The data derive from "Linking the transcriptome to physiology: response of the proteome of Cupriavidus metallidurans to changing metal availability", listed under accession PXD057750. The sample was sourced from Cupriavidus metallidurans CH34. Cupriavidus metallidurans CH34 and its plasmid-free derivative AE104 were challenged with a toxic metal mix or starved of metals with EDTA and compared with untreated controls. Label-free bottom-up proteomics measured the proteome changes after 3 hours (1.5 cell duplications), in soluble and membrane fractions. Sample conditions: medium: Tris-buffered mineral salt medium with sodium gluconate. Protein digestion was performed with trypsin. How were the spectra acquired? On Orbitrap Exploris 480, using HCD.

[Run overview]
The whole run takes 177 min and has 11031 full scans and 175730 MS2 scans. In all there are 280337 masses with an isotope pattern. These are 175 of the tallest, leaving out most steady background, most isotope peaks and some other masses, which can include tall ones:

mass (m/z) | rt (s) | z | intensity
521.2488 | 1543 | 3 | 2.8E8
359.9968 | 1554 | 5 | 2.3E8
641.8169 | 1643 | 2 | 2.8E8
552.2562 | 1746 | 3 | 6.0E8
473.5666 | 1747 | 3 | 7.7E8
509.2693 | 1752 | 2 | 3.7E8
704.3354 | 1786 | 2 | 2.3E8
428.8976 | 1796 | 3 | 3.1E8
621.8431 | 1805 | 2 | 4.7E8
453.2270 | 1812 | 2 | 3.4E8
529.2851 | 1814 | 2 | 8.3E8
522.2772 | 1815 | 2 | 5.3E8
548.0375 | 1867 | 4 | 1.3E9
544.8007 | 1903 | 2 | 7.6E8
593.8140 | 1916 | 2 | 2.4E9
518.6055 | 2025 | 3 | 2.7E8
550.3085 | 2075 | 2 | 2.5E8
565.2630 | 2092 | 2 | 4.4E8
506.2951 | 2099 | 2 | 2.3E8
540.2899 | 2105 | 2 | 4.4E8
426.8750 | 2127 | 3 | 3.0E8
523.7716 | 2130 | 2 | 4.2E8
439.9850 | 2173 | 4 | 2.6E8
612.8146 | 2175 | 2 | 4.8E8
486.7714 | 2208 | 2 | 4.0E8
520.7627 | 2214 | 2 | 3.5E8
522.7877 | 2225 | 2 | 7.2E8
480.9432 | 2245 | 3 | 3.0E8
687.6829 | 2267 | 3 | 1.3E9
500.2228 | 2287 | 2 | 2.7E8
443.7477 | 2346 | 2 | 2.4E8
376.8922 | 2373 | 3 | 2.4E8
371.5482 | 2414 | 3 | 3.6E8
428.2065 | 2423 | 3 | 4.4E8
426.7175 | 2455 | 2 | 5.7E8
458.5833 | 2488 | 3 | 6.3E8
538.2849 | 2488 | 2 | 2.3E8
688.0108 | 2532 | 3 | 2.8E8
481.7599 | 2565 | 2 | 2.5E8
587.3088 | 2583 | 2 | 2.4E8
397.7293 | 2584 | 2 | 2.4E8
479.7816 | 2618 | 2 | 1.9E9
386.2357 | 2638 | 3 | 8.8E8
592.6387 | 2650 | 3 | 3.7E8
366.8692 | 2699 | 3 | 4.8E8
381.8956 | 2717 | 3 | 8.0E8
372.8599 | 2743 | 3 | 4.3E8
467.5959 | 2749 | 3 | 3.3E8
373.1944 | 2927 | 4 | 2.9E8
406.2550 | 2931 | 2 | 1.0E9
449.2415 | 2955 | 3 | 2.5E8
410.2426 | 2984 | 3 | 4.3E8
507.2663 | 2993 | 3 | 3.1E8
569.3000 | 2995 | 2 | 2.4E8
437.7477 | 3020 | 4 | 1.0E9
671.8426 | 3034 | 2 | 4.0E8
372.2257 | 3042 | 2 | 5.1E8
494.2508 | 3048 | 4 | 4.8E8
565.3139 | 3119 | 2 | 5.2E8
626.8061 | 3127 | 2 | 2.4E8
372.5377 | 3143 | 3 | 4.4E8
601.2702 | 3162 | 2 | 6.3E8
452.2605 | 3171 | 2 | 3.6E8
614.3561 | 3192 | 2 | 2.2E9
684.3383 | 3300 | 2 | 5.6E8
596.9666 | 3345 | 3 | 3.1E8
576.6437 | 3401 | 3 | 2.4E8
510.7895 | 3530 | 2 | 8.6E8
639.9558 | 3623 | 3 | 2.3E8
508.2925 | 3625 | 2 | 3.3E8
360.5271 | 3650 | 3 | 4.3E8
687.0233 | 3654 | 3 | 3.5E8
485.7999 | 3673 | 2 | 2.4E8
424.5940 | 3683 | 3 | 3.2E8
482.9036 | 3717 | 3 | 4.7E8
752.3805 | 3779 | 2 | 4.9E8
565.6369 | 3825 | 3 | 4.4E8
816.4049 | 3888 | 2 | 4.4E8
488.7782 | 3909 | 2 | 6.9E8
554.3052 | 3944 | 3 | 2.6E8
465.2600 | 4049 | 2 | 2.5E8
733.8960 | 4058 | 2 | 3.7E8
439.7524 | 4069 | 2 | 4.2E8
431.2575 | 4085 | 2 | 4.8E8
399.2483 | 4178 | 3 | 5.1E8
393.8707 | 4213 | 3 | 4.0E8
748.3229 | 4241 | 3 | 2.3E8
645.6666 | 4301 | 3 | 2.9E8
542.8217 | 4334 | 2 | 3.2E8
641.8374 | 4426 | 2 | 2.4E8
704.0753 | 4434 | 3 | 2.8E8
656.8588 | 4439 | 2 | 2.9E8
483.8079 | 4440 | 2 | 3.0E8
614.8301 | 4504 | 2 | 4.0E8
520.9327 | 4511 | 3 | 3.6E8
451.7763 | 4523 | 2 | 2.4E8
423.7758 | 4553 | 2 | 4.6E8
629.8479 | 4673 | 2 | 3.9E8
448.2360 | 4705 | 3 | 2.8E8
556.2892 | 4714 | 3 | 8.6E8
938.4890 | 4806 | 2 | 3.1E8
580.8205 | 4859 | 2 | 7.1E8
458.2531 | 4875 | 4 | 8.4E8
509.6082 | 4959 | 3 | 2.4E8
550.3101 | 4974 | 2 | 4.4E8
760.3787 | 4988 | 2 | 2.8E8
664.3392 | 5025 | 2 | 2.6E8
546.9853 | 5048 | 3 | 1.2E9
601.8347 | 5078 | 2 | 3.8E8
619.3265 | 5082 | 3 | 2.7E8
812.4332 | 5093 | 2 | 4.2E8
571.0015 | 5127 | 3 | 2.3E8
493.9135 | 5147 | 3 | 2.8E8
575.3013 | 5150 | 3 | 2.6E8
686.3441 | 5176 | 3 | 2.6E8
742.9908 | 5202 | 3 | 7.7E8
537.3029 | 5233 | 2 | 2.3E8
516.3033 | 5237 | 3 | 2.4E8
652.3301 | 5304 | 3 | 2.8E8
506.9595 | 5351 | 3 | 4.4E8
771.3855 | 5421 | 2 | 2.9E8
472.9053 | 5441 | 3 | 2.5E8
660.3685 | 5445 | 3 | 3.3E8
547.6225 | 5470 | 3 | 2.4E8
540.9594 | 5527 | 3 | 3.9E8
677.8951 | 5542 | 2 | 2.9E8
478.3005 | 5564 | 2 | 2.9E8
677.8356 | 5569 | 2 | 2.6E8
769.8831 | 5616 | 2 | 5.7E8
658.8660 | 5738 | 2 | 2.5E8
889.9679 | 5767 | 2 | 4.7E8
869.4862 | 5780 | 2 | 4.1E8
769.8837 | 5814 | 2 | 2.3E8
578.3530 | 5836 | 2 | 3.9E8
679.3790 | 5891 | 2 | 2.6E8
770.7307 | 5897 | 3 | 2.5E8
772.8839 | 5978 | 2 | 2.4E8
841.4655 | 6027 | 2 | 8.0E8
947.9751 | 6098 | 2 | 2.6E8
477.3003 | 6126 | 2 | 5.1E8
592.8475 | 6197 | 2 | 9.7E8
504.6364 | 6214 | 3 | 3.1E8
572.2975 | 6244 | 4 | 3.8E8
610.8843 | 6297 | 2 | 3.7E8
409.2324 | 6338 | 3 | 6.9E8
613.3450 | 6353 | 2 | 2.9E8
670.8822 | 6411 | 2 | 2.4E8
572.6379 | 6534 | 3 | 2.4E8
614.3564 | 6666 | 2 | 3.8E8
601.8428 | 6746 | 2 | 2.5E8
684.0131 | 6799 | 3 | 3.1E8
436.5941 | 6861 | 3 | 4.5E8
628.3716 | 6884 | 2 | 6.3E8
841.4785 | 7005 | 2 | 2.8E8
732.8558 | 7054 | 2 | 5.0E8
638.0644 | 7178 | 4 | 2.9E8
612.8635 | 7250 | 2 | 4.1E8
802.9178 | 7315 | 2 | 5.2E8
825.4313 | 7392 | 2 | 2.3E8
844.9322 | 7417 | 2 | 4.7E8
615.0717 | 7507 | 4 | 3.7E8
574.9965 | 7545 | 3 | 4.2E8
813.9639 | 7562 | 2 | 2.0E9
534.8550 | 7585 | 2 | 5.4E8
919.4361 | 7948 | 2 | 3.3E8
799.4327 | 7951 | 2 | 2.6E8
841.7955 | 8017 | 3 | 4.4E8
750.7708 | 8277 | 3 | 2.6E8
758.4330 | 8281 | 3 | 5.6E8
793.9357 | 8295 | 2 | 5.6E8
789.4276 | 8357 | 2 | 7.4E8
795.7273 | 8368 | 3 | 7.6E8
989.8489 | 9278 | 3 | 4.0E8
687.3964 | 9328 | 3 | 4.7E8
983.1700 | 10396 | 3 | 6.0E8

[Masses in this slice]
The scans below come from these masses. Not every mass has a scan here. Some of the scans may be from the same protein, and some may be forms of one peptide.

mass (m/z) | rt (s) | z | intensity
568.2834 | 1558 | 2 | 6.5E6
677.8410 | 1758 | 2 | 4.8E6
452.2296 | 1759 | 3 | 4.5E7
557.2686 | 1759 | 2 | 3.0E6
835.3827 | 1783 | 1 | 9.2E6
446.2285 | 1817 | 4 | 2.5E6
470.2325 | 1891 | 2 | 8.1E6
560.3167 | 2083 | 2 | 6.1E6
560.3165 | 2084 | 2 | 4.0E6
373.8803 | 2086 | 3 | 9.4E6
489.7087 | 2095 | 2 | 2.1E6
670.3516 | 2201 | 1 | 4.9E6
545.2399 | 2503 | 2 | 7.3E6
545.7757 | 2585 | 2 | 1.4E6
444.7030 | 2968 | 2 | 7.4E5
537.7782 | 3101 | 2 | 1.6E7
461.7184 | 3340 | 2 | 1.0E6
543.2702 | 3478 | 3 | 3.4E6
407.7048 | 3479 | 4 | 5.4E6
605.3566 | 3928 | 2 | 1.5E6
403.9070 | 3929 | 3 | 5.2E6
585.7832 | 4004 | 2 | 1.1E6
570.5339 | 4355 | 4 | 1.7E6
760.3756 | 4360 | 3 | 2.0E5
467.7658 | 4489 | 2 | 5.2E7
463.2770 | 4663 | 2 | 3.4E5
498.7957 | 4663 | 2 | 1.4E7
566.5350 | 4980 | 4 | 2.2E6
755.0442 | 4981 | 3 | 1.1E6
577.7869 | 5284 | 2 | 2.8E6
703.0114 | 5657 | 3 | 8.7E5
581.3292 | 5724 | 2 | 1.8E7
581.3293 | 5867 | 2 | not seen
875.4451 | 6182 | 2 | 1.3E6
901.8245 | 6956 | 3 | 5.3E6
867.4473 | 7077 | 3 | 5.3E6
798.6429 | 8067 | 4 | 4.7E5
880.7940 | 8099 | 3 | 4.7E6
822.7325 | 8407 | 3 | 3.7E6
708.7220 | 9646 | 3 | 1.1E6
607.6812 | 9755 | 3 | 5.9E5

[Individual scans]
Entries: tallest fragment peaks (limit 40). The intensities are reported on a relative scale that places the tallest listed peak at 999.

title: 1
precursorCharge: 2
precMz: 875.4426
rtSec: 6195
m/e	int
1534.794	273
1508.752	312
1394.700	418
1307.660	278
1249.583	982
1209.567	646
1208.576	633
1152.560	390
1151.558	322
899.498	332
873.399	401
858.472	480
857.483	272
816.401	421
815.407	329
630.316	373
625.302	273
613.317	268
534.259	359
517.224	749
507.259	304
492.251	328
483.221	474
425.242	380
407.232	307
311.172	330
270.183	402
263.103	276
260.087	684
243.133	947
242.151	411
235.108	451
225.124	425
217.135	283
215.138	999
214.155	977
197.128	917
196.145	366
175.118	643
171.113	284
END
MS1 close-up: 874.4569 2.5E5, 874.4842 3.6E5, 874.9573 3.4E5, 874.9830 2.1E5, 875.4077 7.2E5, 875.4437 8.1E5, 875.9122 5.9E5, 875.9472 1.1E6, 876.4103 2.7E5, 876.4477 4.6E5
Annotated peaks:
171.113: y2-H2O
215.138: a2
225.124: b2-H2O
243.133: b2
425.242: b4-H2O
534.259: y5-H2O
899.498: b9
1151.558: y11
1152.560: y11 M+1
1208.576: y12
1307.660: y13
1394.700: y14
Sequence: EILSVGGSRPAMESFVA
Reliability: 0.90
Other candidates: none found
Protein: oligopeptidase A (prlC, Q1LP49)

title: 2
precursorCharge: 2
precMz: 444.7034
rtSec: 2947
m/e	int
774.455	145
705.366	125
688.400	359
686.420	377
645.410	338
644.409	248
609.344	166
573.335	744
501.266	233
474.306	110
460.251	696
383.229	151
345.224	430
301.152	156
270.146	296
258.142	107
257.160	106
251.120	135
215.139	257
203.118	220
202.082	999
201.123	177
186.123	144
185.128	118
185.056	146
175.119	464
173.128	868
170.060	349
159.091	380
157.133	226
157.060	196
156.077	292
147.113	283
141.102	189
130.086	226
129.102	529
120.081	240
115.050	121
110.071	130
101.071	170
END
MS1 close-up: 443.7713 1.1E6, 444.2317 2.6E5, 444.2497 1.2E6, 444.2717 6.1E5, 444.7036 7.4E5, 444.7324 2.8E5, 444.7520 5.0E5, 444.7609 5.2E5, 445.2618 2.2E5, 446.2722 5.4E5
Annotated peaks: no assignments
Sequence: no peptide assigned

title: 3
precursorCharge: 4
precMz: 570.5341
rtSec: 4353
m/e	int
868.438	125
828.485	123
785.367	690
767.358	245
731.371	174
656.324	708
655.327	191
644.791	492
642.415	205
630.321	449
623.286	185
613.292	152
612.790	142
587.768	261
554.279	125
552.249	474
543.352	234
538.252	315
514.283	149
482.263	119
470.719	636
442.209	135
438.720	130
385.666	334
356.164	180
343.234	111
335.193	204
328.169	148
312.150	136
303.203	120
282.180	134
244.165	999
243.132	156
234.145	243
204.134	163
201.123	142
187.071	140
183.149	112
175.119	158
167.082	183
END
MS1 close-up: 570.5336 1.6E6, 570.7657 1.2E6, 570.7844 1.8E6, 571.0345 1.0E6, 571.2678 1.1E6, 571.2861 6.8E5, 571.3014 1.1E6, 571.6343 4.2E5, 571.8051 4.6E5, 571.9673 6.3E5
Annotated peaks:
187.071: internal-GE
201.123: internal-SL
244.165: y2
312.150: b5++
343.234: y3
385.666: b6++
442.209: b7++
470.719: b8++
543.352: y5
552.249: b9++
587.768: b10++
623.286: b5
642.415: y6
644.791: b11++
828.485: y8
Sequence: REEAHM(ox)LGYANYGEVSLVPK
Reliability: 0.99
Other candidates: none found
Protein: oligopeptidase A (prlC, Q1LP49)

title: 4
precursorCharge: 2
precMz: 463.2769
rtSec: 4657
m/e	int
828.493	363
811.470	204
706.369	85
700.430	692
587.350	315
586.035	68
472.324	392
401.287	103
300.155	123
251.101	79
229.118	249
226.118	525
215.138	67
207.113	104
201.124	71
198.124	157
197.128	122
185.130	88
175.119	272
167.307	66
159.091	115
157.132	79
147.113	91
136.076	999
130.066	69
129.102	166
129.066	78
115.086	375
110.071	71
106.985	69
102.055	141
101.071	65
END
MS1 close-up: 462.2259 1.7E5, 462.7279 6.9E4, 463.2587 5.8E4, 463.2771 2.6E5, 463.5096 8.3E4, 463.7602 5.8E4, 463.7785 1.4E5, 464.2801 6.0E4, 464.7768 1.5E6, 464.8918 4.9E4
Annotated peaks:
101.071: immonium Q
157.132: internal-AL-CO
175.119: y1
185.130: internal-AL
198.124: a2
201.124: internal-ID-CO
226.118: b2
229.118: internal-ID
300.155: internal-IDA
401.287: y3
472.324: y4
587.350: y5
700.430: y6
811.470: y7-NH3
828.493: y7
Sequence: PQIDALLR
Reliability: 0.99
Other candidates: none found
Protein: oligopeptidase A (prlC, Q1LP49)

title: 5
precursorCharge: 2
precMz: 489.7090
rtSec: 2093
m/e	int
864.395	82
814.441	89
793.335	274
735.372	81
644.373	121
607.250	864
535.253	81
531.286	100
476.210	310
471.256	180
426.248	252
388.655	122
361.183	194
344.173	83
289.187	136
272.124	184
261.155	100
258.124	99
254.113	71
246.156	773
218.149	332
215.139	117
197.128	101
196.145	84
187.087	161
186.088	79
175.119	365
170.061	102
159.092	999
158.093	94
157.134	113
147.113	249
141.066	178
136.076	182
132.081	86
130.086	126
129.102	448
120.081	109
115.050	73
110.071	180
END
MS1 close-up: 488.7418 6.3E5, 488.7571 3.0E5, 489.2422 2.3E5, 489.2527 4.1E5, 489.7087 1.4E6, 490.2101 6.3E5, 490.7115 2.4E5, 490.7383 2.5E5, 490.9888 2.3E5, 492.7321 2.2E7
Annotated peaks:
115.050: b2
158.093: a3
159.092: immonium W
175.119: y1
186.088: b3
246.156: y2
258.124: internal-AW
361.183: y3
388.655: y6-NH3++
476.210: y4
607.250: y5
793.335: y6
Sequence: GGAWMDDAR
Reliability: 0.99
Other candidates: none found
Protein: oligopeptidase A (prlC, Q1LP49)

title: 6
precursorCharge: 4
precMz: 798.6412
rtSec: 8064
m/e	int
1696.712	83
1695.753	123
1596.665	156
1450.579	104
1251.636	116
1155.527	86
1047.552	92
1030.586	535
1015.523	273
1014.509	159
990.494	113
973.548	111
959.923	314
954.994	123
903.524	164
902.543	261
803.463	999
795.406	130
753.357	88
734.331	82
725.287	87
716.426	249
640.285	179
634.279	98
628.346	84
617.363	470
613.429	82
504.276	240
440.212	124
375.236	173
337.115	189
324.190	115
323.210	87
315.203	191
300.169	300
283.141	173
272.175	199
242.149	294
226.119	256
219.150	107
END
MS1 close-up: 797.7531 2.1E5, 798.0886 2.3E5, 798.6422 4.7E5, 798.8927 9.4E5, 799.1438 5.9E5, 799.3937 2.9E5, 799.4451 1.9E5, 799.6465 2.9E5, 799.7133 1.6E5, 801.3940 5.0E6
Annotated peaks:
226.119: internal-PQ
242.149: b2
283.141: internal-PQG
323.210: b3-H2O
324.190: b3-NH3
375.236: y3
504.276: y4
617.363: y5
628.346: y12++
716.426: y6
803.463: y7
902.543: y8
959.923: b16-H2O++
973.548: y9
1030.586: y10
Sequence: QIVFSSFDMHLHTDYDPQGAVSVLELSR
Reliability: 0.90
Other candidates: none found
Protein: oligopeptidase A (prlC, Q1LP49)

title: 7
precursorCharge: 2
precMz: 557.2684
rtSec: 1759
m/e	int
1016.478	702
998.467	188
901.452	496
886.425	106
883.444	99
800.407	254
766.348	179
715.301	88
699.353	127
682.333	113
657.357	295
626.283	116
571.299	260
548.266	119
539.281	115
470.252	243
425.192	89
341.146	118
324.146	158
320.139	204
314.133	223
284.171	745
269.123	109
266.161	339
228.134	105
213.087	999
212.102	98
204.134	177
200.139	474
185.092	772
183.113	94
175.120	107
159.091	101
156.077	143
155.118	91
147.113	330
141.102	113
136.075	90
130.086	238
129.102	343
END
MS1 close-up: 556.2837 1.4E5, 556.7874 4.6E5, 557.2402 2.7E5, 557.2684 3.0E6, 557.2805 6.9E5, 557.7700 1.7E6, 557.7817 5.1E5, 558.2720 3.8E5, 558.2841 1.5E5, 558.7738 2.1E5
Annotated peaks:
129.102: y1-H2O
130.086: y1-NH3
147.113: y1
159.091: immonium W
185.092: a2
213.087: b2
266.161: y2-H2O
284.171: y2
314.133: b3
324.146: internal-WH
425.192: internal-TWH
470.252: y3
548.266: precursor-H2O++
571.299: y4
626.283: b6-H2O
682.333: y5-NH3
699.353: y5
800.407: y6
883.444: y7-H2O
901.452: y7
998.467: y8-H2O
1016.478: y8
Sequence: PDTTQTWHK
Reliability: 0.99
Other candidates: none found
Protein: oligopeptidase A (prlC, Q1LP49)

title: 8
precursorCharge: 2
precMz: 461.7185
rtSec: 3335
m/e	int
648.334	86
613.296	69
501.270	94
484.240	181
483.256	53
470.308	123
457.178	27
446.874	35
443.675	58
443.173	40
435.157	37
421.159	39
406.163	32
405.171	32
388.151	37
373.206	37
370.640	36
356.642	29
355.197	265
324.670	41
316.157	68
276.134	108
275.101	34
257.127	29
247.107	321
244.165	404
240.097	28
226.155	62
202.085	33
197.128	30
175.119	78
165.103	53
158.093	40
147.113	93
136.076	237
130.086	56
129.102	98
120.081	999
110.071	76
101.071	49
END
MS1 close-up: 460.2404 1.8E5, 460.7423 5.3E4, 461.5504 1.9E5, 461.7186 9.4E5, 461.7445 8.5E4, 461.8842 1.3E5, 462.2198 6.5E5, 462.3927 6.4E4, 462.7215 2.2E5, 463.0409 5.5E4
Annotated peaks:
101.071: immonium Q
120.081: immonium F
129.102: y1-H2O
130.086: y1-NH3
136.076: immonium Y
147.113: y1
226.155: y2-H2O
244.165: y2
247.107: a2
275.101: b2
276.134: internal-FQ
316.157: y5-NH3++
324.670: y5++
355.197: y3-H2O
373.206: y3
483.256: y4-H2O
484.240: y4-NH3
501.270: y4
648.334: y5
Sequence: (pyro)-QYFQEPK
Reliability: 0.99
Other candidates: none found
Protein: oligopeptidase A (prlC, Q1LP49)

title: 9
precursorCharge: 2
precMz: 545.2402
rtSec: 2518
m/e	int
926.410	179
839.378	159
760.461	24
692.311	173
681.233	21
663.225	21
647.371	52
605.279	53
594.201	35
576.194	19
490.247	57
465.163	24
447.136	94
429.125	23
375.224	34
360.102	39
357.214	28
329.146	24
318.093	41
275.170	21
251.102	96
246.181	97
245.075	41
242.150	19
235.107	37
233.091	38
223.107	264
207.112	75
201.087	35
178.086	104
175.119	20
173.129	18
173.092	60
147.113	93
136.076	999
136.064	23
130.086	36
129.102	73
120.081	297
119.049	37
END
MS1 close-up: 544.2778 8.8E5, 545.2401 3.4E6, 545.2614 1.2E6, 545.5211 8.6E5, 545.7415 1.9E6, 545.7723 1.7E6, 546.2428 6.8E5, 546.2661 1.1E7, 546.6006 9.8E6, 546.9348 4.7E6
Annotated peaks:
120.081: immonium F
129.102: y1-H2O
130.086: y1-NH3
136.076: immonium Y
147.113: y1
207.112: internal-SF-CO
223.107: a2
233.091: b2-H2O
235.107: internal-SF
245.075: internal-DE
246.181: y2
251.102: b2
318.093: internal-SDD
357.214: y3-H2O
360.102: internal-DDE
375.224: y3
447.136: internal-SDDE
465.163: internal-FSDD
490.247: y4
605.279: y5
692.311: y6
839.378: y7
926.410: y8
Sequence: YSFSDDEVK
Reliability: 0.99
Other candidates: none found
Protein: oligopeptidase A (prlC, Q1LP49)

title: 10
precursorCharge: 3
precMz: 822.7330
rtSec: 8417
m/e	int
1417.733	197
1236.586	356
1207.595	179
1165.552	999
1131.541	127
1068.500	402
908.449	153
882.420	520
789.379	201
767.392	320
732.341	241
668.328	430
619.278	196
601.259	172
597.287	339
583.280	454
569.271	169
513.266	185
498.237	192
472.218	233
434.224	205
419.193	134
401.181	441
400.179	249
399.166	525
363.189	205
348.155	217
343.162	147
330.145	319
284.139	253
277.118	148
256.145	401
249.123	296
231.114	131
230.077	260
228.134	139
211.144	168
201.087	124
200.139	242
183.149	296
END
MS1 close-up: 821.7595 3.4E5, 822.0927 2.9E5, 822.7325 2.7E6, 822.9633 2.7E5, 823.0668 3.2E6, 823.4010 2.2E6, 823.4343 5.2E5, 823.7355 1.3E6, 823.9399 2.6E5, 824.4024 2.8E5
Annotated peaks:
200.139: internal-LN-CO
201.087: internal-AE
228.134: internal-LN
230.077: internal-ND
249.123: a2
256.145: internal-PW-CO
277.118: b2
284.139: internal-PW
330.145: b3-H2O
343.162: internal-LND
348.155: b3
363.189: y3
399.166: internal-PWD
401.181: b4-H2O
419.193: b4
434.224: y4
472.218: b5-H2O
498.237: internal-PWDV
569.271: internal-PWDVA
583.280: y10++
597.287: y5
601.259: b6-H2O
619.278: b6
668.328: y6
767.392: y7
789.379: b8
882.420: y8
1068.500: y9
1131.541: b11
1165.552: y10
1236.586: y11
Sequence: EFAAAELGLNDVAPWDVAYASEK
Reliability: 0.99
Other candidates: none found
Protein: oligopeptidase A (prlC, Q1LP49)

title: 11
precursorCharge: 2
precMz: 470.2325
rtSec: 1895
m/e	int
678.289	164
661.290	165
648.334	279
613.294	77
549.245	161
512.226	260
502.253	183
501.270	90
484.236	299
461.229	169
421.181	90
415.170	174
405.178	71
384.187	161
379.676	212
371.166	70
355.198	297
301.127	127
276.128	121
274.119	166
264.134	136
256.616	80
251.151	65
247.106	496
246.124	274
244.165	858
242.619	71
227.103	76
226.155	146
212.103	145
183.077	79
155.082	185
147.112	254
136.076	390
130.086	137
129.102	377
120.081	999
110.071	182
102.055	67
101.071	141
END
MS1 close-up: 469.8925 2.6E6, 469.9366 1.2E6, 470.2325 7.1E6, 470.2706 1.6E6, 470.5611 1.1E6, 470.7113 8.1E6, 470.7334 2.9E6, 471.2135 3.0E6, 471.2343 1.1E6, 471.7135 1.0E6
Compared with scan 8, the neutral mass is about 17.03 Da heavier. Recurring here: that scan's y1, y2, y4 and y5.
Annotated peaks:
101.071: a1
102.055: immonium E
120.081: immonium F
129.102: y1-H2O
130.086: y1-NH3
136.076: immonium Y
147.112: y1
226.155: y2-H2O
227.103: internal-EP
244.165: y2
264.134: a2
274.119: b2-H2O
355.198: y3-H2O
405.178: internal-FQE
421.181: b3-H2O
461.229: precursor-H2O++
484.236: y4-NH3
501.270: y4
549.245: b4-H2O
648.334: y5
678.289: b5-H2O
Sequence: QYFQEPK
Reliability: 0.98
Other candidates: none found
Protein: oligopeptidase A (prlC, Q1LP49)

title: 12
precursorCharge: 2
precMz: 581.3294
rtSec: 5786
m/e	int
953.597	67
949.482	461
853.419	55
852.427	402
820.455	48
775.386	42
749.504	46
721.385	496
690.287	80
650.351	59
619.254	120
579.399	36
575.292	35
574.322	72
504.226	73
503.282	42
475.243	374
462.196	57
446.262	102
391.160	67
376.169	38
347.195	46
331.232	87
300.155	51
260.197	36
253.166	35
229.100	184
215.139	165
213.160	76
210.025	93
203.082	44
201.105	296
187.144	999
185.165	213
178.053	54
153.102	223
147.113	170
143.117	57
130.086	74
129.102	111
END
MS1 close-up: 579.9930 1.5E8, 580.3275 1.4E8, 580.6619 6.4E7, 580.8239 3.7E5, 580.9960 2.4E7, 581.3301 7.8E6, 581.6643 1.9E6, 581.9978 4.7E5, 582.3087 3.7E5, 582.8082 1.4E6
Annotated peaks:
129.102: y1-H2O
130.086: y1-NH3
147.113: y1
185.165: a2
213.160: b2
300.155: internal-LEG
347.195: y3
446.262: y4
503.282: y5
650.351: y6
820.455: y8
Sequence: VLEGLFGVAEK
Reliability: 0.99
Other candidates: none found
Protein: oligopeptidase A (prlC, Q1LP49)

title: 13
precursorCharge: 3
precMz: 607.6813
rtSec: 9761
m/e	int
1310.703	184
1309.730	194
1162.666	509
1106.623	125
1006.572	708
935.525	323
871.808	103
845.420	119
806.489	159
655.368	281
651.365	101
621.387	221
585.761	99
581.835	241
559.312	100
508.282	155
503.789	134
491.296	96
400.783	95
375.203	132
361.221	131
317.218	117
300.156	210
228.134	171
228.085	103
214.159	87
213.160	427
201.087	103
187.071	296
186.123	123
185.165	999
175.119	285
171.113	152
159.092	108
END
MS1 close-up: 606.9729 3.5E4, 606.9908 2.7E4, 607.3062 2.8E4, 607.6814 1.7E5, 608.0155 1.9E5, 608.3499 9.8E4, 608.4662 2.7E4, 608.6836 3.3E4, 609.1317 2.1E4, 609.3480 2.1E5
Against scan 12, the neutral mass is about 659.38 Da heavier. The peaks in common include that scan's b2. Shifted by that mass: scan 12's y1 to 806.489 (y6 here), y3 to 1006.572 (y8 here), y5 to 1162.666 (y10 here), y6 to 1309.730 (y11 here).
Annotated peaks:
171.113: internal-GL
175.119: y1
185.165: a2
187.071: internal-EG
201.087: internal-AE
213.160: b2
228.134: internal-GVA
300.156: internal-LEG
361.221: y3
375.203: internal-GLFG
503.789: y8++
508.282: y4
581.835: y10++
655.368: y11++
806.489: y6
935.525: y7
1006.572: y8
1162.666: y10
1309.730: y11
Sequence: VLEGLFGVAEK(cam)LFSVR
Reliability: 0.75
Other candidates: none found
Protein: oligopeptidase A (prlC, Q1LP49), if the peptide is right

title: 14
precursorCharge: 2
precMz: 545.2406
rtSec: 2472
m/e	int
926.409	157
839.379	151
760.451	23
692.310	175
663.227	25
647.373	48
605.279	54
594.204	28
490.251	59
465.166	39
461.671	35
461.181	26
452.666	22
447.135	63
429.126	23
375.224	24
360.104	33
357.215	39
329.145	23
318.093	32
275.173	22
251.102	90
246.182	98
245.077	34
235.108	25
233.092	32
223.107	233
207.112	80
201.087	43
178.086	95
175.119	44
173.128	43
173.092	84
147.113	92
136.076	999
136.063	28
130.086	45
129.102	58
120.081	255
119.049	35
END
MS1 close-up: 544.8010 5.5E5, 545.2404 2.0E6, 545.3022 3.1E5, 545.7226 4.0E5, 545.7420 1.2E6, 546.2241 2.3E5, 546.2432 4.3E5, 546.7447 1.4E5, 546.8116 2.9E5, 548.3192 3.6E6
Same precursor as scan 9. The peaks in common include that scan's y1, y2, y3, y4, y5, y6, y7 and y8.
Annotated peaks:
120.081: immonium F
129.102: y1-H2O
130.086: y1-NH3
136.076: immonium Y
147.113: y1
207.112: internal-SF-CO
223.107: a2
233.092: b2-H2O
235.108: internal-SF
245.077: internal-DE
246.182: y2
251.102: b2
318.093: internal-SDD
357.215: y3-H2O
360.104: internal-DDE
375.224: y3
447.135: internal-SDDE
490.251: y4
605.279: y5
692.310: y6
839.379: y7
926.409: y8
Sequence: YSFSDDEVK
Reliability: 0.99
Other candidates: none found
Protein: oligopeptidase A (prlC, Q1LP49)

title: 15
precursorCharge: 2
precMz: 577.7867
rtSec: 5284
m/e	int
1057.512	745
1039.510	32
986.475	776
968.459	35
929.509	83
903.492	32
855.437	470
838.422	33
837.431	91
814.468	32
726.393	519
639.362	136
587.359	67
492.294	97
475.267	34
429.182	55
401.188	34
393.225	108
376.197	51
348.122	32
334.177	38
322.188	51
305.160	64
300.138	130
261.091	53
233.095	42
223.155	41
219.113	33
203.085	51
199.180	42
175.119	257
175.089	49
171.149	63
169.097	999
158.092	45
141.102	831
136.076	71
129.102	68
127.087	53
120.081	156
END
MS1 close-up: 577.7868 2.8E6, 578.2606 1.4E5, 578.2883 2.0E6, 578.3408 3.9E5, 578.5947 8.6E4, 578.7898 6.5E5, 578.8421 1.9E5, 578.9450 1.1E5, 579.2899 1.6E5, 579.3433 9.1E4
Annotated peaks:
120.081: immonium F
141.102: a2
158.092: y1-NH3
169.097: b2
175.089: internal-AM-CO
175.119: y1
203.085: internal-AM
219.113: internal-AF
233.095: internal-ME-CO
261.091: internal-ME
300.138: b3
305.160: y2-NH3
322.188: y2
334.177: internal-SFV
348.122: internal-MES
376.197: y3-NH3
393.225: y3
401.188: a4
429.182: b4
475.267: y4-NH3
492.294: y4
639.362: y5
726.393: y6
837.431: y7-H2O
855.437: y7
968.459: y8-H2O
986.475: y8
1039.510: y9-H2O
1057.512: y9
Sequence: PAMESFVAFR
Reliability: 0.99
Other candidates: none found
Protein: oligopeptidase A (prlC, Q1LP49)

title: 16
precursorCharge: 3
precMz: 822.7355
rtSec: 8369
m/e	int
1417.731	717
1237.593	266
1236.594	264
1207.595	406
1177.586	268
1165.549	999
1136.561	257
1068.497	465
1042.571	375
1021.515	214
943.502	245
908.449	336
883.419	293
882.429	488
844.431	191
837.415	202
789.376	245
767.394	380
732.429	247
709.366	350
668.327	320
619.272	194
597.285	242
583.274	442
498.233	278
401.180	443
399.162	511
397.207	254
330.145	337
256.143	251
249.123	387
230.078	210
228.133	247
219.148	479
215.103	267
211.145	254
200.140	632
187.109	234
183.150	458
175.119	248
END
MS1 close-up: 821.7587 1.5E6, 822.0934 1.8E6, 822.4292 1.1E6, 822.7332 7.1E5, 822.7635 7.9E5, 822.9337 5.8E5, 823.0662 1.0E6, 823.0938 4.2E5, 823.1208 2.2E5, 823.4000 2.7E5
Same precursor as scan 10. Shared peaks include that scan's y5, y6, y7, y8, y9, y10, y10++ and y11.
Annotated peaks:
249.123: a2
330.145: b3-H2O
401.180: b4-H2O
498.233: internal-PWDV
583.274: y10++
597.285: y5
619.272: b6
668.327: y6
767.394: y7
789.376: b8
882.429: y8
1068.497: y9
1165.549: y10
1236.594: y11
1237.593: y11 M+1
Sequence: EFAAAELGLNDVAPWDVAYASEK
Reliability: 0.90
Other candidates: none found
Protein: oligopeptidase A (prlC, Q1LP49)

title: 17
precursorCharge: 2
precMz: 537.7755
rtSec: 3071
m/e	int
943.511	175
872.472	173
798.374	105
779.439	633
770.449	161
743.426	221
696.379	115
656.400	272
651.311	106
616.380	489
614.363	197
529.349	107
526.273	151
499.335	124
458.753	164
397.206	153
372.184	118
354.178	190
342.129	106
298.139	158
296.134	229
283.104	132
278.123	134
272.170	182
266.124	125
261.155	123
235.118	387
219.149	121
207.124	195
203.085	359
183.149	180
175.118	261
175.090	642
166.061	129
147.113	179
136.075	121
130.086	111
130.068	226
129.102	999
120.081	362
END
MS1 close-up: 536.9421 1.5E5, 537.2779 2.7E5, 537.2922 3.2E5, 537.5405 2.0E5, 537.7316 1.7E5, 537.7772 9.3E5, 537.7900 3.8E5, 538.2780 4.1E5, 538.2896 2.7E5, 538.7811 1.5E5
Annotated peaks:
129.102: y1-H2O
130.086: y1-NH3
147.113: y1
175.090: a2
203.085: b2
298.139: internal-PAE
397.206: internal-PAEV
656.400: y6
743.426: y7
872.472: y8
943.511: y9
Sequence: MAESPAEVLK
Reliability: 0.90
Other candidates: none found
Protein: oligopeptidase A (prlC, Q1LP49)

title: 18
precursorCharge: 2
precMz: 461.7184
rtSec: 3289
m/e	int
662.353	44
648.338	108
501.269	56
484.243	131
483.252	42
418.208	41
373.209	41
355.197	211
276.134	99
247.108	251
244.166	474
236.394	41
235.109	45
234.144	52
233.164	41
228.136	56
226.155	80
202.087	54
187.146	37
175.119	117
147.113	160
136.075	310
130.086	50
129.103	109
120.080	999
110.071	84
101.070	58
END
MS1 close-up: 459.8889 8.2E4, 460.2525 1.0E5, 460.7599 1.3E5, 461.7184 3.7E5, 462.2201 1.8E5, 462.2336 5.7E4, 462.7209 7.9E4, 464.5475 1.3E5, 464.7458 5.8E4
The same precursor as scan 8. Recurring here: that scan's y1, y2, y3, y4 and y5.
Annotated peaks:
101.070: immonium Q
120.080: immonium F
129.103: y1-H2O
130.086: y1-NH3
136.075: immonium Y
147.113: y1
226.155: y2-H2O
244.166: y2
247.108: a2
276.134: internal-FQ
355.197: y3-H2O
373.209: y3
484.243: y4-NH3
501.269: y4
648.338: y5
Sequence: (pyro)-QYFQEPK
Reliability: 0.99
Other candidates: none found
Protein: oligopeptidase A (prlC, Q1LP49)

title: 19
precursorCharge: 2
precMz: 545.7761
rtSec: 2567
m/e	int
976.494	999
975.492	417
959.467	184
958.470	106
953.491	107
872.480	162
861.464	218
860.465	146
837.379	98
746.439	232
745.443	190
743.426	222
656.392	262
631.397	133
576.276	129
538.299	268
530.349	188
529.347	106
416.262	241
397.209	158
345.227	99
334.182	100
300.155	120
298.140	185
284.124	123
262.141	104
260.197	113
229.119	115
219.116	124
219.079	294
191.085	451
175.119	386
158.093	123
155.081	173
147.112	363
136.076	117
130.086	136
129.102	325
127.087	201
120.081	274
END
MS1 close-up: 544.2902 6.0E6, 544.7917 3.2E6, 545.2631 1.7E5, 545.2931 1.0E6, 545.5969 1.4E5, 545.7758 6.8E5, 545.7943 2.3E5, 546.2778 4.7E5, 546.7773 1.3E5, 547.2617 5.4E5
Relative to scan 17, the neutral mass is about 16.00 Da heavier. Recurring here: scan 17's y1, y6, y7 and y8. Shifted by that mass: scan 17's b2 to 219.079.
Annotated peaks:
129.102: y1-H2O
130.086: y1-NH3
147.112: y1
155.081: b2-CH4SO
191.085: a2
219.079: b2
260.197: y2
284.124: b3-CH4SO
298.140: internal-PAE
300.155: internal-AEV
397.209: internal-PAEV
656.392: y6
743.426: y7
872.480: y8
Sequence: M(ox)AESPAEVLK
Reliability: 0.99
Other candidates: none found
Protein: oligopeptidase A (prlC, Q1LP49)

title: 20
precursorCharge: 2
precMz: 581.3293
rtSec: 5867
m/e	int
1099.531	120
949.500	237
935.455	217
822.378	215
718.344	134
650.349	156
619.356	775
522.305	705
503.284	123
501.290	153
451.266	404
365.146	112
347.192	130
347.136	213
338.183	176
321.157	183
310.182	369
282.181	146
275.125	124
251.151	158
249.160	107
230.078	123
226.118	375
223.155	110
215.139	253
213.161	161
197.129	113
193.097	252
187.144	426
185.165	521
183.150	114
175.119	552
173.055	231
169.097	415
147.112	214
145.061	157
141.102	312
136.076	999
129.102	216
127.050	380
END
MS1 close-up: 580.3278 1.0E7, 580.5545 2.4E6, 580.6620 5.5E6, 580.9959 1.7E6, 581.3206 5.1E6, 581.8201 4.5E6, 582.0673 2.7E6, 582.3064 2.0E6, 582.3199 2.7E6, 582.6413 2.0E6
The same precursor as scan 12. Recurring here: that scan's b2, y1, y3, y5 and y6.
Annotated peaks:
129.102: y1-H2O
147.112: y1
185.165: a2
213.161: b2
347.192: y3
503.284: y5
650.349: y6
949.500: y9
Sequence: VLEGLFGVAEK
Reliability: 0.90
Other candidates: none found
Protein: oligopeptidase A (prlC, Q1LP49)

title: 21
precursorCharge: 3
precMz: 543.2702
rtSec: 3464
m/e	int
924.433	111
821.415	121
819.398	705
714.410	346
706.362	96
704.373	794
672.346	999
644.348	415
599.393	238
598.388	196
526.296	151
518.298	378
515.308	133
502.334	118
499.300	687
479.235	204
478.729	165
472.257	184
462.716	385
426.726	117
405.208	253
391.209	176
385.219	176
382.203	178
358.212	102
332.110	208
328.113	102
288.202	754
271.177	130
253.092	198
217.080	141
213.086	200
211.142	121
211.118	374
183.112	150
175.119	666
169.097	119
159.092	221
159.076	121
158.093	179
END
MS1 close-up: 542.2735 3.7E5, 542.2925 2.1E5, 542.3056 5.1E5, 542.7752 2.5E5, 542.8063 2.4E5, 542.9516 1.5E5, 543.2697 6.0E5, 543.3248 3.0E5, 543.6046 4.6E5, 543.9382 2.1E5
Annotated peaks:
158.093: y1-NH3
159.092: immonium W
175.119: y1
211.118: b2-NH3
253.092: internal-HD
271.177: y2-NH3
288.202: y2
405.208: b7++
462.716: b8++
478.729: y7++
518.298: y4
644.348: a6
672.346: b6
704.373: y5
819.398: y6
924.433: b8
Sequence: ARPFAEHDWTELR
Reliability: 0.99
Other candidates: none found
Protein: oligopeptidase A (prlC, Q1LP49)

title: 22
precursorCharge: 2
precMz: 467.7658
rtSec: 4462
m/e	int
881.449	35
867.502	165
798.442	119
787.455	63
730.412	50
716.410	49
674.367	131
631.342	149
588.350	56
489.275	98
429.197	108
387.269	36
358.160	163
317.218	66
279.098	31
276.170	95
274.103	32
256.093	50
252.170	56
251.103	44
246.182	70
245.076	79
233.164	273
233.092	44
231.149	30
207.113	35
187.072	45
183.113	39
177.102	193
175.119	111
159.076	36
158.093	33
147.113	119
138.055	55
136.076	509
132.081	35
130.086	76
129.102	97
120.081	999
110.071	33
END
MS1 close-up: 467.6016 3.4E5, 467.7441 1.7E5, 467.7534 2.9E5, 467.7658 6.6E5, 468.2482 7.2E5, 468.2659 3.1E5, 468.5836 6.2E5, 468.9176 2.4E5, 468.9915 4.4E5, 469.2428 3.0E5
Annotated peaks:
120.081: immonium F
129.102: y1-H2O
130.086: y1-NH3
147.113: y1
233.164: a2
246.182: y2
317.218: y3
358.160: internal-LDE
429.197: internal-DELA
674.367: y6
787.455: y7
Sequence: FLDELAVK
Reliability: 0.99
Other candidates: none found
Protein: oligopeptidase A (prlC, Q1LP49)

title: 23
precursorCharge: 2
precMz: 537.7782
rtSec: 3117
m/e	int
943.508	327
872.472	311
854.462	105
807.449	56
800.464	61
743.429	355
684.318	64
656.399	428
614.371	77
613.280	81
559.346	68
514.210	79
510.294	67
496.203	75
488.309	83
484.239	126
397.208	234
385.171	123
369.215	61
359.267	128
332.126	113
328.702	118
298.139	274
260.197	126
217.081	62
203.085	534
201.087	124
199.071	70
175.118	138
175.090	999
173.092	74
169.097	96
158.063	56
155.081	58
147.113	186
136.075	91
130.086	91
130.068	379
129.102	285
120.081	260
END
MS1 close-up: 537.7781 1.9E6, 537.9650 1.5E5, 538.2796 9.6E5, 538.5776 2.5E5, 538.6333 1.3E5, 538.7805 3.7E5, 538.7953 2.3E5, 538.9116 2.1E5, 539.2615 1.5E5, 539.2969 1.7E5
The same precursor as scan 17. Shared peaks include that scan's b2, y1, y6, y7, y8 and y9.
Annotated peaks:
129.102: y1-H2O
130.086: y1-NH3
147.113: y1
169.097: internal-PA
173.092: internal-AE-CO
175.090: a2
199.071: internal-ES-H2O
201.087: internal-AE
203.085: b2
217.081: internal-ES
260.197: y2
298.139: internal-PAE
328.702: y6++
332.126: b3
359.267: y3
385.171: internal-AESP
397.208: internal-PAEV
488.309: y4
510.294: internal-PAEVL
559.346: y5
656.399: y6
743.429: y7
854.462: y8-H2O
872.472: y8
943.508: y9
Sequence: MAESPAEVLK
Reliability: 0.99
Other candidates: none found
Protein: oligopeptidase A (prlC, Q1LP49)

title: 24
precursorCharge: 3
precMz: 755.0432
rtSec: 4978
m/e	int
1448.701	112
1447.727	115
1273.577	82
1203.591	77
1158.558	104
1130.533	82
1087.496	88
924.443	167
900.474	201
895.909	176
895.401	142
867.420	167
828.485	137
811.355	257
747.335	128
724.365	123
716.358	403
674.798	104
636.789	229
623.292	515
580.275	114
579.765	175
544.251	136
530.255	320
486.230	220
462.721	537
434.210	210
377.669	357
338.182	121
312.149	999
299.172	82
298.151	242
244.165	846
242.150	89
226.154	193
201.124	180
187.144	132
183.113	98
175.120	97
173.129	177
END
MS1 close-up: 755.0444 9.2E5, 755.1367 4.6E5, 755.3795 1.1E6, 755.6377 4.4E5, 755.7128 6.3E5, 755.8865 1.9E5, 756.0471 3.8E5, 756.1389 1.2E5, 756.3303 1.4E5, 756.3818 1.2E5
Against scan 3, the neutral mass is about 16.00 Da lighter. The peaks in common include scan 3's b5, b5++, y2 and y8. Shifted by that mass, divided by the ion's charge: scan 3's b6++ to 377.669, b7++ to 434.210, b8++ to 462.721, b9++ to 544.251, b10++ to 579.765.
Annotated peaks:
173.129: internal-SL-CO
183.113: internal-SL-H2O
201.124: internal-SL
226.154: y2-H2O
244.165: y2
312.149: b5++
377.669: b6++
434.210: b7++
462.721: b8++
486.230: b4
544.251: b9++
579.765: b10++
623.292: b5
636.789: b11++
811.355: b14++
828.485: y8
867.420: b7
895.401: b16-H2O++
895.909: b16-H2O++ M+1
924.443: b8
1087.496: b9
Sequence: REEAHMLGYANYGEVSLVPK
Reliability: 0.99
Other candidates: none found
Protein: oligopeptidase A (prlC, Q1LP49)

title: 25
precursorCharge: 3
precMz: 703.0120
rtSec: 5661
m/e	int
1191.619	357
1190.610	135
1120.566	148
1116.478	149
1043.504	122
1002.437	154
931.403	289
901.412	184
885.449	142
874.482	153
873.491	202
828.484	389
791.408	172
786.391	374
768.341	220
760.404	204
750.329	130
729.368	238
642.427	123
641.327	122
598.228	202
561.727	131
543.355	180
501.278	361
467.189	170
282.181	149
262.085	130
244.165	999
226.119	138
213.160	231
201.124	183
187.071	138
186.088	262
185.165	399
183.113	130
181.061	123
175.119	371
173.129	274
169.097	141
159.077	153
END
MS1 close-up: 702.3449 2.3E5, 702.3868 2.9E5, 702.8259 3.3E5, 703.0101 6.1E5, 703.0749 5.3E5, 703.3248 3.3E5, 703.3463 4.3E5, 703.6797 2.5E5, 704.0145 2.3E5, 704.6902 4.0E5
Against scan 24, the neutral mass is about 156.09 Da lighter. The peaks in common include that scan's y2 and y8. Shifted by that mass: that scan's b5 to 467.189 (b4 here), b8 to 768.341 (b7 here), b9 to 931.403 (b8 here).
Annotated peaks:
244.165: y2
467.189: b4
543.355: y5
598.228: b5
642.427: y6
750.329: b7-H2O
768.341: b7
828.484: y8
931.403: b8
1002.437: b9
1116.478: b10
Sequence: EEAHMLGYANYGEVSLVPK
Reliability: 0.99
Other candidates: none found
Protein: oligopeptidase A (prlC, Q1LP49)

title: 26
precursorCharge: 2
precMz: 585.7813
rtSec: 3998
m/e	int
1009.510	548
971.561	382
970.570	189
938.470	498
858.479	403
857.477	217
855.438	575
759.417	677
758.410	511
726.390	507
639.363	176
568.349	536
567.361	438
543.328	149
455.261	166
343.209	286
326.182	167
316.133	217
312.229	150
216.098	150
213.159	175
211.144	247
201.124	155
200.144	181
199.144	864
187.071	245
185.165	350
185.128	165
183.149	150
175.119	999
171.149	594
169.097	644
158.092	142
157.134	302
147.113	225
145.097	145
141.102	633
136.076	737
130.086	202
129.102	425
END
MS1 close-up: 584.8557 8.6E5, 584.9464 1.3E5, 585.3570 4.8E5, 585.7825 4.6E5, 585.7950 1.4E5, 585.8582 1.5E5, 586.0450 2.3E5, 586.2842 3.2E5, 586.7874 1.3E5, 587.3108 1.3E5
Against scan 15, this peptide measures about 15.99 Da heavier. Shared peaks include scan 15's b2, y1, y5, y6 and y7. Shifted by that mass: scan 15's b3 to 316.133.
Annotated peaks:
141.102: a2
158.092: y1-NH3
169.097: b2
175.119: y1
316.133: b3
639.363: y5
726.390: y6
855.438: y7
938.470: y8-CH4SO
1009.510: y9-CH4SO
Sequence: PAM(ox)ESFVAFR
Reliability: 0.99
Other candidates: none found
Protein: oligopeptidase A (prlC, Q1LP49)

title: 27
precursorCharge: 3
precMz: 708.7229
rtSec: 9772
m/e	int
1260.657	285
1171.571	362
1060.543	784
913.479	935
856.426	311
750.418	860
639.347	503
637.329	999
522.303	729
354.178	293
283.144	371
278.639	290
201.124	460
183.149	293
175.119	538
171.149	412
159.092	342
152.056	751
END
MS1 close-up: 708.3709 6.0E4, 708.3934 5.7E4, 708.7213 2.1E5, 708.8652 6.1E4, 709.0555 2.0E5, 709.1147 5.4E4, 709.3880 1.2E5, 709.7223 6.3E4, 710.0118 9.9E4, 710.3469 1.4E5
Annotated peaks:
171.149: a2
175.119: y1
354.178: internal-PQGA
522.303: y4
637.329: y5
639.347: b7
750.418: y6
913.479: y7
1060.543: y8
1171.571: y9-NH3
Sequence: VVSPQGALLAQFYIDLYAR
Reliability: 0.90
Other candidates: none found
Protein: oligopeptidase A (prlC, Q1LP49)

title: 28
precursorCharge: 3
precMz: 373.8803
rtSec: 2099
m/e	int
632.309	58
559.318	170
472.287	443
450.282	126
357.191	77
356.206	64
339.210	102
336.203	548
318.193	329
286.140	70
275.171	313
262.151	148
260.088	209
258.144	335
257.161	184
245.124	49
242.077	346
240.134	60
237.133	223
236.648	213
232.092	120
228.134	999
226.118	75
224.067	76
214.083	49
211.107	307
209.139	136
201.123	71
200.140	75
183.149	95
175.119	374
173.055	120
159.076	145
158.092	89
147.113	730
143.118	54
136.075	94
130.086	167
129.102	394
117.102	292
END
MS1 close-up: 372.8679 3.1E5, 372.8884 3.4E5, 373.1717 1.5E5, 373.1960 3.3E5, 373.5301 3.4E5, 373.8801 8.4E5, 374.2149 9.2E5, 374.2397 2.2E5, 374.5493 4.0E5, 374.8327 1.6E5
Annotated peaks:
158.092: y1-NH3
175.119: y1
201.123: internal-LS
209.139: a2
226.118: internal-PQ
228.134: y4-NH3++
236.648: y4++
237.133: b2
245.124: y2-NH3
262.151: y2
318.193: b3-H2O
336.203: b3
472.287: y4
559.318: y5
Sequence: HVVPQSPLSR
Reliability: 0.99
Other candidates: none found
Protein: oligopeptidase A (prlC, Q1LP49)

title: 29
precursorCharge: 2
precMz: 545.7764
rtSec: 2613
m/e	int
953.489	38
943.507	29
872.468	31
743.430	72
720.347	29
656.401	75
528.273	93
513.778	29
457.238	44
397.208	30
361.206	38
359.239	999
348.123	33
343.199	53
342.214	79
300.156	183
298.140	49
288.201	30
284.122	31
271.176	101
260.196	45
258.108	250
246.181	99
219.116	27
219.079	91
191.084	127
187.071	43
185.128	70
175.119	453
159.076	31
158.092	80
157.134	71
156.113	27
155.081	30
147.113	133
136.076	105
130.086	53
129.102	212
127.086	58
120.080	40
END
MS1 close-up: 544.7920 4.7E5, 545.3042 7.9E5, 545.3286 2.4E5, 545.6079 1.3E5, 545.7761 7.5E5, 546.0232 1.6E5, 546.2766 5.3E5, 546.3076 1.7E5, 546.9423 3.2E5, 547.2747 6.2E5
Same precursor as scan 19. Shared peaks include that scan's b2, y1, y2, y6, y7 and y8.
Annotated peaks:
129.102: y1-H2O
130.086: y1-NH3
147.113: y1
155.081: b2-CH4SO
191.084: a2
219.079: b2
260.196: y2
284.122: b3-CH4SO
348.123: b3
513.778: precursor-CH4SO++
656.401: y6
743.430: y7
872.468: y8
943.507: y9
Sequence: M(ox)AESPAEVLK
Reliability: 0.99
Other candidates: none found
Protein: oligopeptidase A (prlC, Q1LP49)

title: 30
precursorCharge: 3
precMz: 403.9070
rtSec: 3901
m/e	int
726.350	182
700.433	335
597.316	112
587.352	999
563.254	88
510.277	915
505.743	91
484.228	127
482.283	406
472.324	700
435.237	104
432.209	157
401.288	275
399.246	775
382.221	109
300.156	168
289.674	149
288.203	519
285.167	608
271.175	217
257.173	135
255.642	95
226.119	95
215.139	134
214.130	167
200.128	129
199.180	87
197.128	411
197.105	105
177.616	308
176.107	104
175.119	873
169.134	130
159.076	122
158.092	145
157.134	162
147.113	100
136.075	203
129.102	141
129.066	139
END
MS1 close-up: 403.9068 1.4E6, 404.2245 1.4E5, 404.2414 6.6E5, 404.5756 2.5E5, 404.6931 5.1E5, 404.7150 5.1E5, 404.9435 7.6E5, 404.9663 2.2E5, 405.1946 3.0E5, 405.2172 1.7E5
Compared with scan 4, this peptide measures about 284.16 Da heavier. Recurring here: that scan's y1, y3, y4, y5 and y6. Shifted by that mass: that scan's b2 to 510.277 (b5 here).
Annotated peaks:
158.092: y1-NH3
175.119: y1
197.105: b2-NH3
214.130: b2
226.119: internal-PQ
255.642: b5++
257.173: a3
271.175: y2-NH3
285.167: b3
288.203: y2
300.156: internal-IDA
382.221: b4
401.288: y3
472.324: y4
482.283: a5
510.277: b5
587.352: y5
700.433: y6
Sequence: GRAPQIDALLR
Reliability: 0.99
Other candidates: none found
Protein: oligopeptidase A (prlC, Q1LP49)

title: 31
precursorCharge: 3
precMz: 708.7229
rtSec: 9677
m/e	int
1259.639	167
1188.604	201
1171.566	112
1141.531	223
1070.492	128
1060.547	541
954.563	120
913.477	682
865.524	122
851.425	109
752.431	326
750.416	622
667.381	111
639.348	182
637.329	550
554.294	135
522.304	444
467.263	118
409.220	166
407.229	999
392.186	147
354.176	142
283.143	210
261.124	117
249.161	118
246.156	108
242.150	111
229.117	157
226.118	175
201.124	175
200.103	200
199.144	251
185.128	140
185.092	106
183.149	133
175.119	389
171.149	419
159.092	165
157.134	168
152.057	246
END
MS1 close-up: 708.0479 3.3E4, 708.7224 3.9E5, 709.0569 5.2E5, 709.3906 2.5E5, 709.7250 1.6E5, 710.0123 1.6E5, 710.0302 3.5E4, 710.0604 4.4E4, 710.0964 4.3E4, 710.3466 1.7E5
The same precursor as scan 27, but 2 min earlier. Recurring here: scan 27's b7, y1, y4, y5, y6, y7 and y8.
Annotated peaks:
157.134: internal-AL-CO
171.149: a2
175.119: y1
185.092: internal-SP
185.128: internal-AL
199.144: b2
200.103: internal-AQ
201.124: internal-ID-CO
226.118: internal-PQ
229.117: internal-ID
242.150: internal-GAL
246.156: y2
283.143: internal-PQG
354.176: internal-PQGA
409.220: y3
467.263: internal-PQGAL
522.304: y4
637.329: y5
639.348: b7
750.416: y6
752.431: b8
913.477: y7
1060.547: y8
1188.604: y9
1259.639: y10
Sequence: VVSPQGALLAQFYIDLYAR
Reliability: 0.99
Other candidates: none found
Protein: oligopeptidase A (prlC, Q1LP49)

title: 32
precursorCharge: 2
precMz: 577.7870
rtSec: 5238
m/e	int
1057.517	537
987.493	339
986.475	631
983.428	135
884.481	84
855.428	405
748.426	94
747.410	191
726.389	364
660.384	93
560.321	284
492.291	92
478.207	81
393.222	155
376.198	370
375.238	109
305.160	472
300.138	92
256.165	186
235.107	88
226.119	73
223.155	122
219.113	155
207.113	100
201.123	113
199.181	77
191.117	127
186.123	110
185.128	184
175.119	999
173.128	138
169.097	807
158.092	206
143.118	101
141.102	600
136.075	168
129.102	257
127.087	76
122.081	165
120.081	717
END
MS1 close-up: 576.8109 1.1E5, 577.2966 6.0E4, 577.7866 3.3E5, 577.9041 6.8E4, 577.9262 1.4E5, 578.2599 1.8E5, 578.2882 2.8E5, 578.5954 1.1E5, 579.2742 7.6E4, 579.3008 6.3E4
Same precursor as scan 15. Shared peaks include scan 15's b3, y1, y3, y4, y6, y7, y8 and y9.
Annotated peaks:
120.081: immonium F
141.102: a2
158.092: y1-NH3
169.097: b2
175.119: y1
191.117: internal-AF-CO
207.113: internal-SF-CO
219.113: internal-AF
235.107: internal-SF
300.138: b3
305.160: y2-NH3
376.198: y3-NH3
393.222: y3
492.291: y4
726.389: y6
855.428: y7
986.475: y8
1057.517: y9
Sequence: PAMESFVAFR
Reliability: 0.99
Other candidates: none found
Protein: oligopeptidase A (prlC, Q1LP49)

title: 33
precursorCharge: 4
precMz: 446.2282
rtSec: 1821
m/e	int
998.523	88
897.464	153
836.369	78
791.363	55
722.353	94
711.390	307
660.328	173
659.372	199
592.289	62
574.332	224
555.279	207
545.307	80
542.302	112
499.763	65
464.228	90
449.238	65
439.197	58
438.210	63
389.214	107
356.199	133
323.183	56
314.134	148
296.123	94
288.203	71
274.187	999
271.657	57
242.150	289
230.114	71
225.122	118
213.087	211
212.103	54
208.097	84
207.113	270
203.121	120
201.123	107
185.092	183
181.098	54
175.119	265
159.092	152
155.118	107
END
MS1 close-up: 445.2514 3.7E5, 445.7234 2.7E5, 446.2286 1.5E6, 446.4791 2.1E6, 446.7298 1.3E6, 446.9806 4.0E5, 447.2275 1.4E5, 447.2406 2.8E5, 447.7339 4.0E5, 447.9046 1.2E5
Annotated peaks:
159.092: immonium W
175.119: y1
185.092: internal-PD-CO
212.103: internal-TQ-H2O
213.087: internal-PD
225.122: b2-NH3
230.114: internal-TQ
242.150: b2
274.187: y2
296.123: internal-PDT-H2O
314.134: internal-PDT
323.183: internal-HK(cam)
356.199: y5++
389.214: y3
438.210: internal-HK(cam)D
449.238: y6++
499.763: y7++
555.279: b5
574.332: y4
711.390: y5
722.353: y11++
897.464: y6
998.523: y7
Sequence: IQPDTTQTWHK(cam)DVR
Reliability: 0.90
Other candidates: none found
Protein: oligopeptidase A (prlC, Q1LP49)

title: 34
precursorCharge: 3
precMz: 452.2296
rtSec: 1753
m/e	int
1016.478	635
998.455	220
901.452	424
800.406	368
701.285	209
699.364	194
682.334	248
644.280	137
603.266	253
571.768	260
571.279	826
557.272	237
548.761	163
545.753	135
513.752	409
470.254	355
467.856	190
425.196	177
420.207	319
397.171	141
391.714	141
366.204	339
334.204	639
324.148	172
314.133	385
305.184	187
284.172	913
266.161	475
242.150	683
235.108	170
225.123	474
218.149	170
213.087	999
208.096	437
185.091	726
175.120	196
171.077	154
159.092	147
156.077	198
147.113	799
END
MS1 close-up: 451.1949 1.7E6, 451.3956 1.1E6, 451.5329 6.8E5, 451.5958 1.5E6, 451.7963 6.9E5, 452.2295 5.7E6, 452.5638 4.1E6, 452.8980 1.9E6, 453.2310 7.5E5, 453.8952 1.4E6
Relative to scan 7, this peptide measures about 241.14 Da heavier. The two peak together, so the shorter may have broken off the longer in the ion source. The peaks in common include that scan's y1, y2, y3, y5, y6, y7 and y8.
Annotated peaks:
147.113: y1
159.092: immonium W
185.091: internal-PD-CO
213.087: internal-PD
225.123: b2-NH3
242.150: b2
266.161: y2-H2O
284.172: y2
314.133: internal-PDT
324.148: internal-WH
425.196: internal-TWH
470.254: y3
548.761: y9-NH3++
557.272: y9++
682.334: y5-NH3
699.364: y5
800.406: y6
901.452: y7
1016.478: y8
Sequence: IQPDTTQTWHK
Reliability: 0.99
Other candidates: none found
Protein: oligopeptidase A (prlC, Q1LP49)

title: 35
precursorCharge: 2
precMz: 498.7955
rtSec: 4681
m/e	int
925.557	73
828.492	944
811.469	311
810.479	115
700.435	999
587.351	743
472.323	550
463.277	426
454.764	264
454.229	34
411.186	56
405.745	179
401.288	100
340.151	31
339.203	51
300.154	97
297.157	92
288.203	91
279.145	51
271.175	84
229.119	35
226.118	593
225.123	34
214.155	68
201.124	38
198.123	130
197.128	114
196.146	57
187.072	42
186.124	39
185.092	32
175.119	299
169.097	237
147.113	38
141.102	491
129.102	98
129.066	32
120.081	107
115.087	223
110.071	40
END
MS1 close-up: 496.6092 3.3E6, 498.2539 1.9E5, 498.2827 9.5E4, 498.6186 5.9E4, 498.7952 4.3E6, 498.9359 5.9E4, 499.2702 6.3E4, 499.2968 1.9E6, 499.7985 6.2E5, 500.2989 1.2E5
Against scan 4, this peptide measures about 71.04 Da heavier. The two peak together, so the shorter may have broken off the longer in the ion source. The peaks in common include that scan's y1, y3, y4, y5, y6 and y7. Shifted by that mass: scan 4's b2 to 297.157 (b3 here).
Annotated peaks:
141.102: a2
169.097: b2
175.119: y1
187.072: internal-DA
198.123: internal-PQ-CO
201.124: internal-ID-CO
226.118: internal-PQ
229.119: internal-ID
271.175: y2-NH3
279.145: b3-H2O
288.203: y2
297.157: b3
300.154: internal-IDA
339.203: internal-PQI
401.288: y3
405.745: y7-H2O++
454.229: internal-PQID
454.764: y8-NH3++
463.277: y8++
472.323: y4
587.351: y5
700.435: y6
810.479: y7-H2O
811.469: y7-NH3
828.492: y7
Sequence: APQIDALLR
Reliability: 0.99
Other candidates: none found
Protein: oligopeptidase A (prlC, Q1LP49)

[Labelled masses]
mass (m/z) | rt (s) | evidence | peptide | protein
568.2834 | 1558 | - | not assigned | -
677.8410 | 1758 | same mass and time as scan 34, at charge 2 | IQPDTTQTWHK | prlC
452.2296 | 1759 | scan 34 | IQPDTTQTWHK | prlC
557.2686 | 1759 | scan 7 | PDTTQTWHK | prlC
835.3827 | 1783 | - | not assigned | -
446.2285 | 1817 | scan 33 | IQPDTTQTWHK(cam)DVR | prlC
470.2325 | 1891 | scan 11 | QYFQEPK | prlC
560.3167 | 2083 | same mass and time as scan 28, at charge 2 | HVVPQSPLSR | prlC
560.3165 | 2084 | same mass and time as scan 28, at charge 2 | HVVPQSPLSR | prlC
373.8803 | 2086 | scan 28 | HVVPQSPLSR | prlC
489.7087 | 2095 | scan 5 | GGAWMDDAR | prlC
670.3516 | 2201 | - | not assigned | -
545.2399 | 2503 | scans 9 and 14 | YSFSDDEVK | prlC
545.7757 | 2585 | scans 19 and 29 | M(ox)AESPAEVLK | prlC
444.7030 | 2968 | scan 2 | not assigned | -
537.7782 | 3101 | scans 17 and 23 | MAESPAEVLK | prlC
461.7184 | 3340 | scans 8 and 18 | (pyro)-QYFQEPK | prlC
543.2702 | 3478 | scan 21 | ARPFAEHDWTELR | prlC
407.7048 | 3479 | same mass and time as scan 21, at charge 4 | ARPFAEHDWTELR | prlC
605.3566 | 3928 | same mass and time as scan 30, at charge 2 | GRAPQIDALLR | prlC
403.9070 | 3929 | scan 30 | GRAPQIDALLR | prlC
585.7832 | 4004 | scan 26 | PAM(ox)ESFVAFR | prlC
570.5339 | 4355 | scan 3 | REEAHM(ox)LGYANYGEVSLVPK | prlC
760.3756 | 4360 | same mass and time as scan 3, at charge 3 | REEAHM(ox)LGYANYGEVSLVPK | prlC
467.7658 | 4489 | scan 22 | FLDELAVK | prlC
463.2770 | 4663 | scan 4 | PQIDALLR | prlC
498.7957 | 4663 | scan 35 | APQIDALLR | prlC
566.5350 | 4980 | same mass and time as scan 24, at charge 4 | REEAHMLGYANYGEVSLVPK | prlC
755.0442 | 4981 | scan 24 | REEAHMLGYANYGEVSLVPK | prlC
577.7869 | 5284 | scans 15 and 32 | PAMESFVAFR | prlC
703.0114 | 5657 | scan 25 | EEAHMLGYANYGEVSLVPK | prlC
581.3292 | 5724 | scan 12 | VLEGLFGVAEK | prlC
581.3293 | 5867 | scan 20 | VLEGLFGVAEK | prlC
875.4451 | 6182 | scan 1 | EILSVGGSRPAMESFVA | prlC
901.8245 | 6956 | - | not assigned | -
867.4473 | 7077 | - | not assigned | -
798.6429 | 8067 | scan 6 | QIVFSSFDMHLHTDYDPQGAVSVLELSR | prlC
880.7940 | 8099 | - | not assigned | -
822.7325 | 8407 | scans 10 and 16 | EFAAAELGLNDVAPWDVAYASEK | prlC
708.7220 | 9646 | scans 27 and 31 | VVSPQGALLAQFYIDLYAR | prlC
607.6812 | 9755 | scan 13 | VLEGLFGVAEK(cam)LFSVR (uncertain) | prlC, if the peptide is right

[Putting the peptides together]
- Scans 1, 3, 4, 5, 6, 7, 8, 9, 10, 11, 12, 14, 15, 16, 17, 18, 19, 20, 21, 22, 23, 24, 25, 26, 27, 28, 29, 30, 31, 32, 33, 34 and 35: 21 peptides of oligopeptidase A (prlC, Q1LP49). These scans cover residues 278-351, 357-383, 389-402, 406-424, 429-437, 561-588, 595-604 and 660-689 of its 700 residues. Scan 13 may belong here too.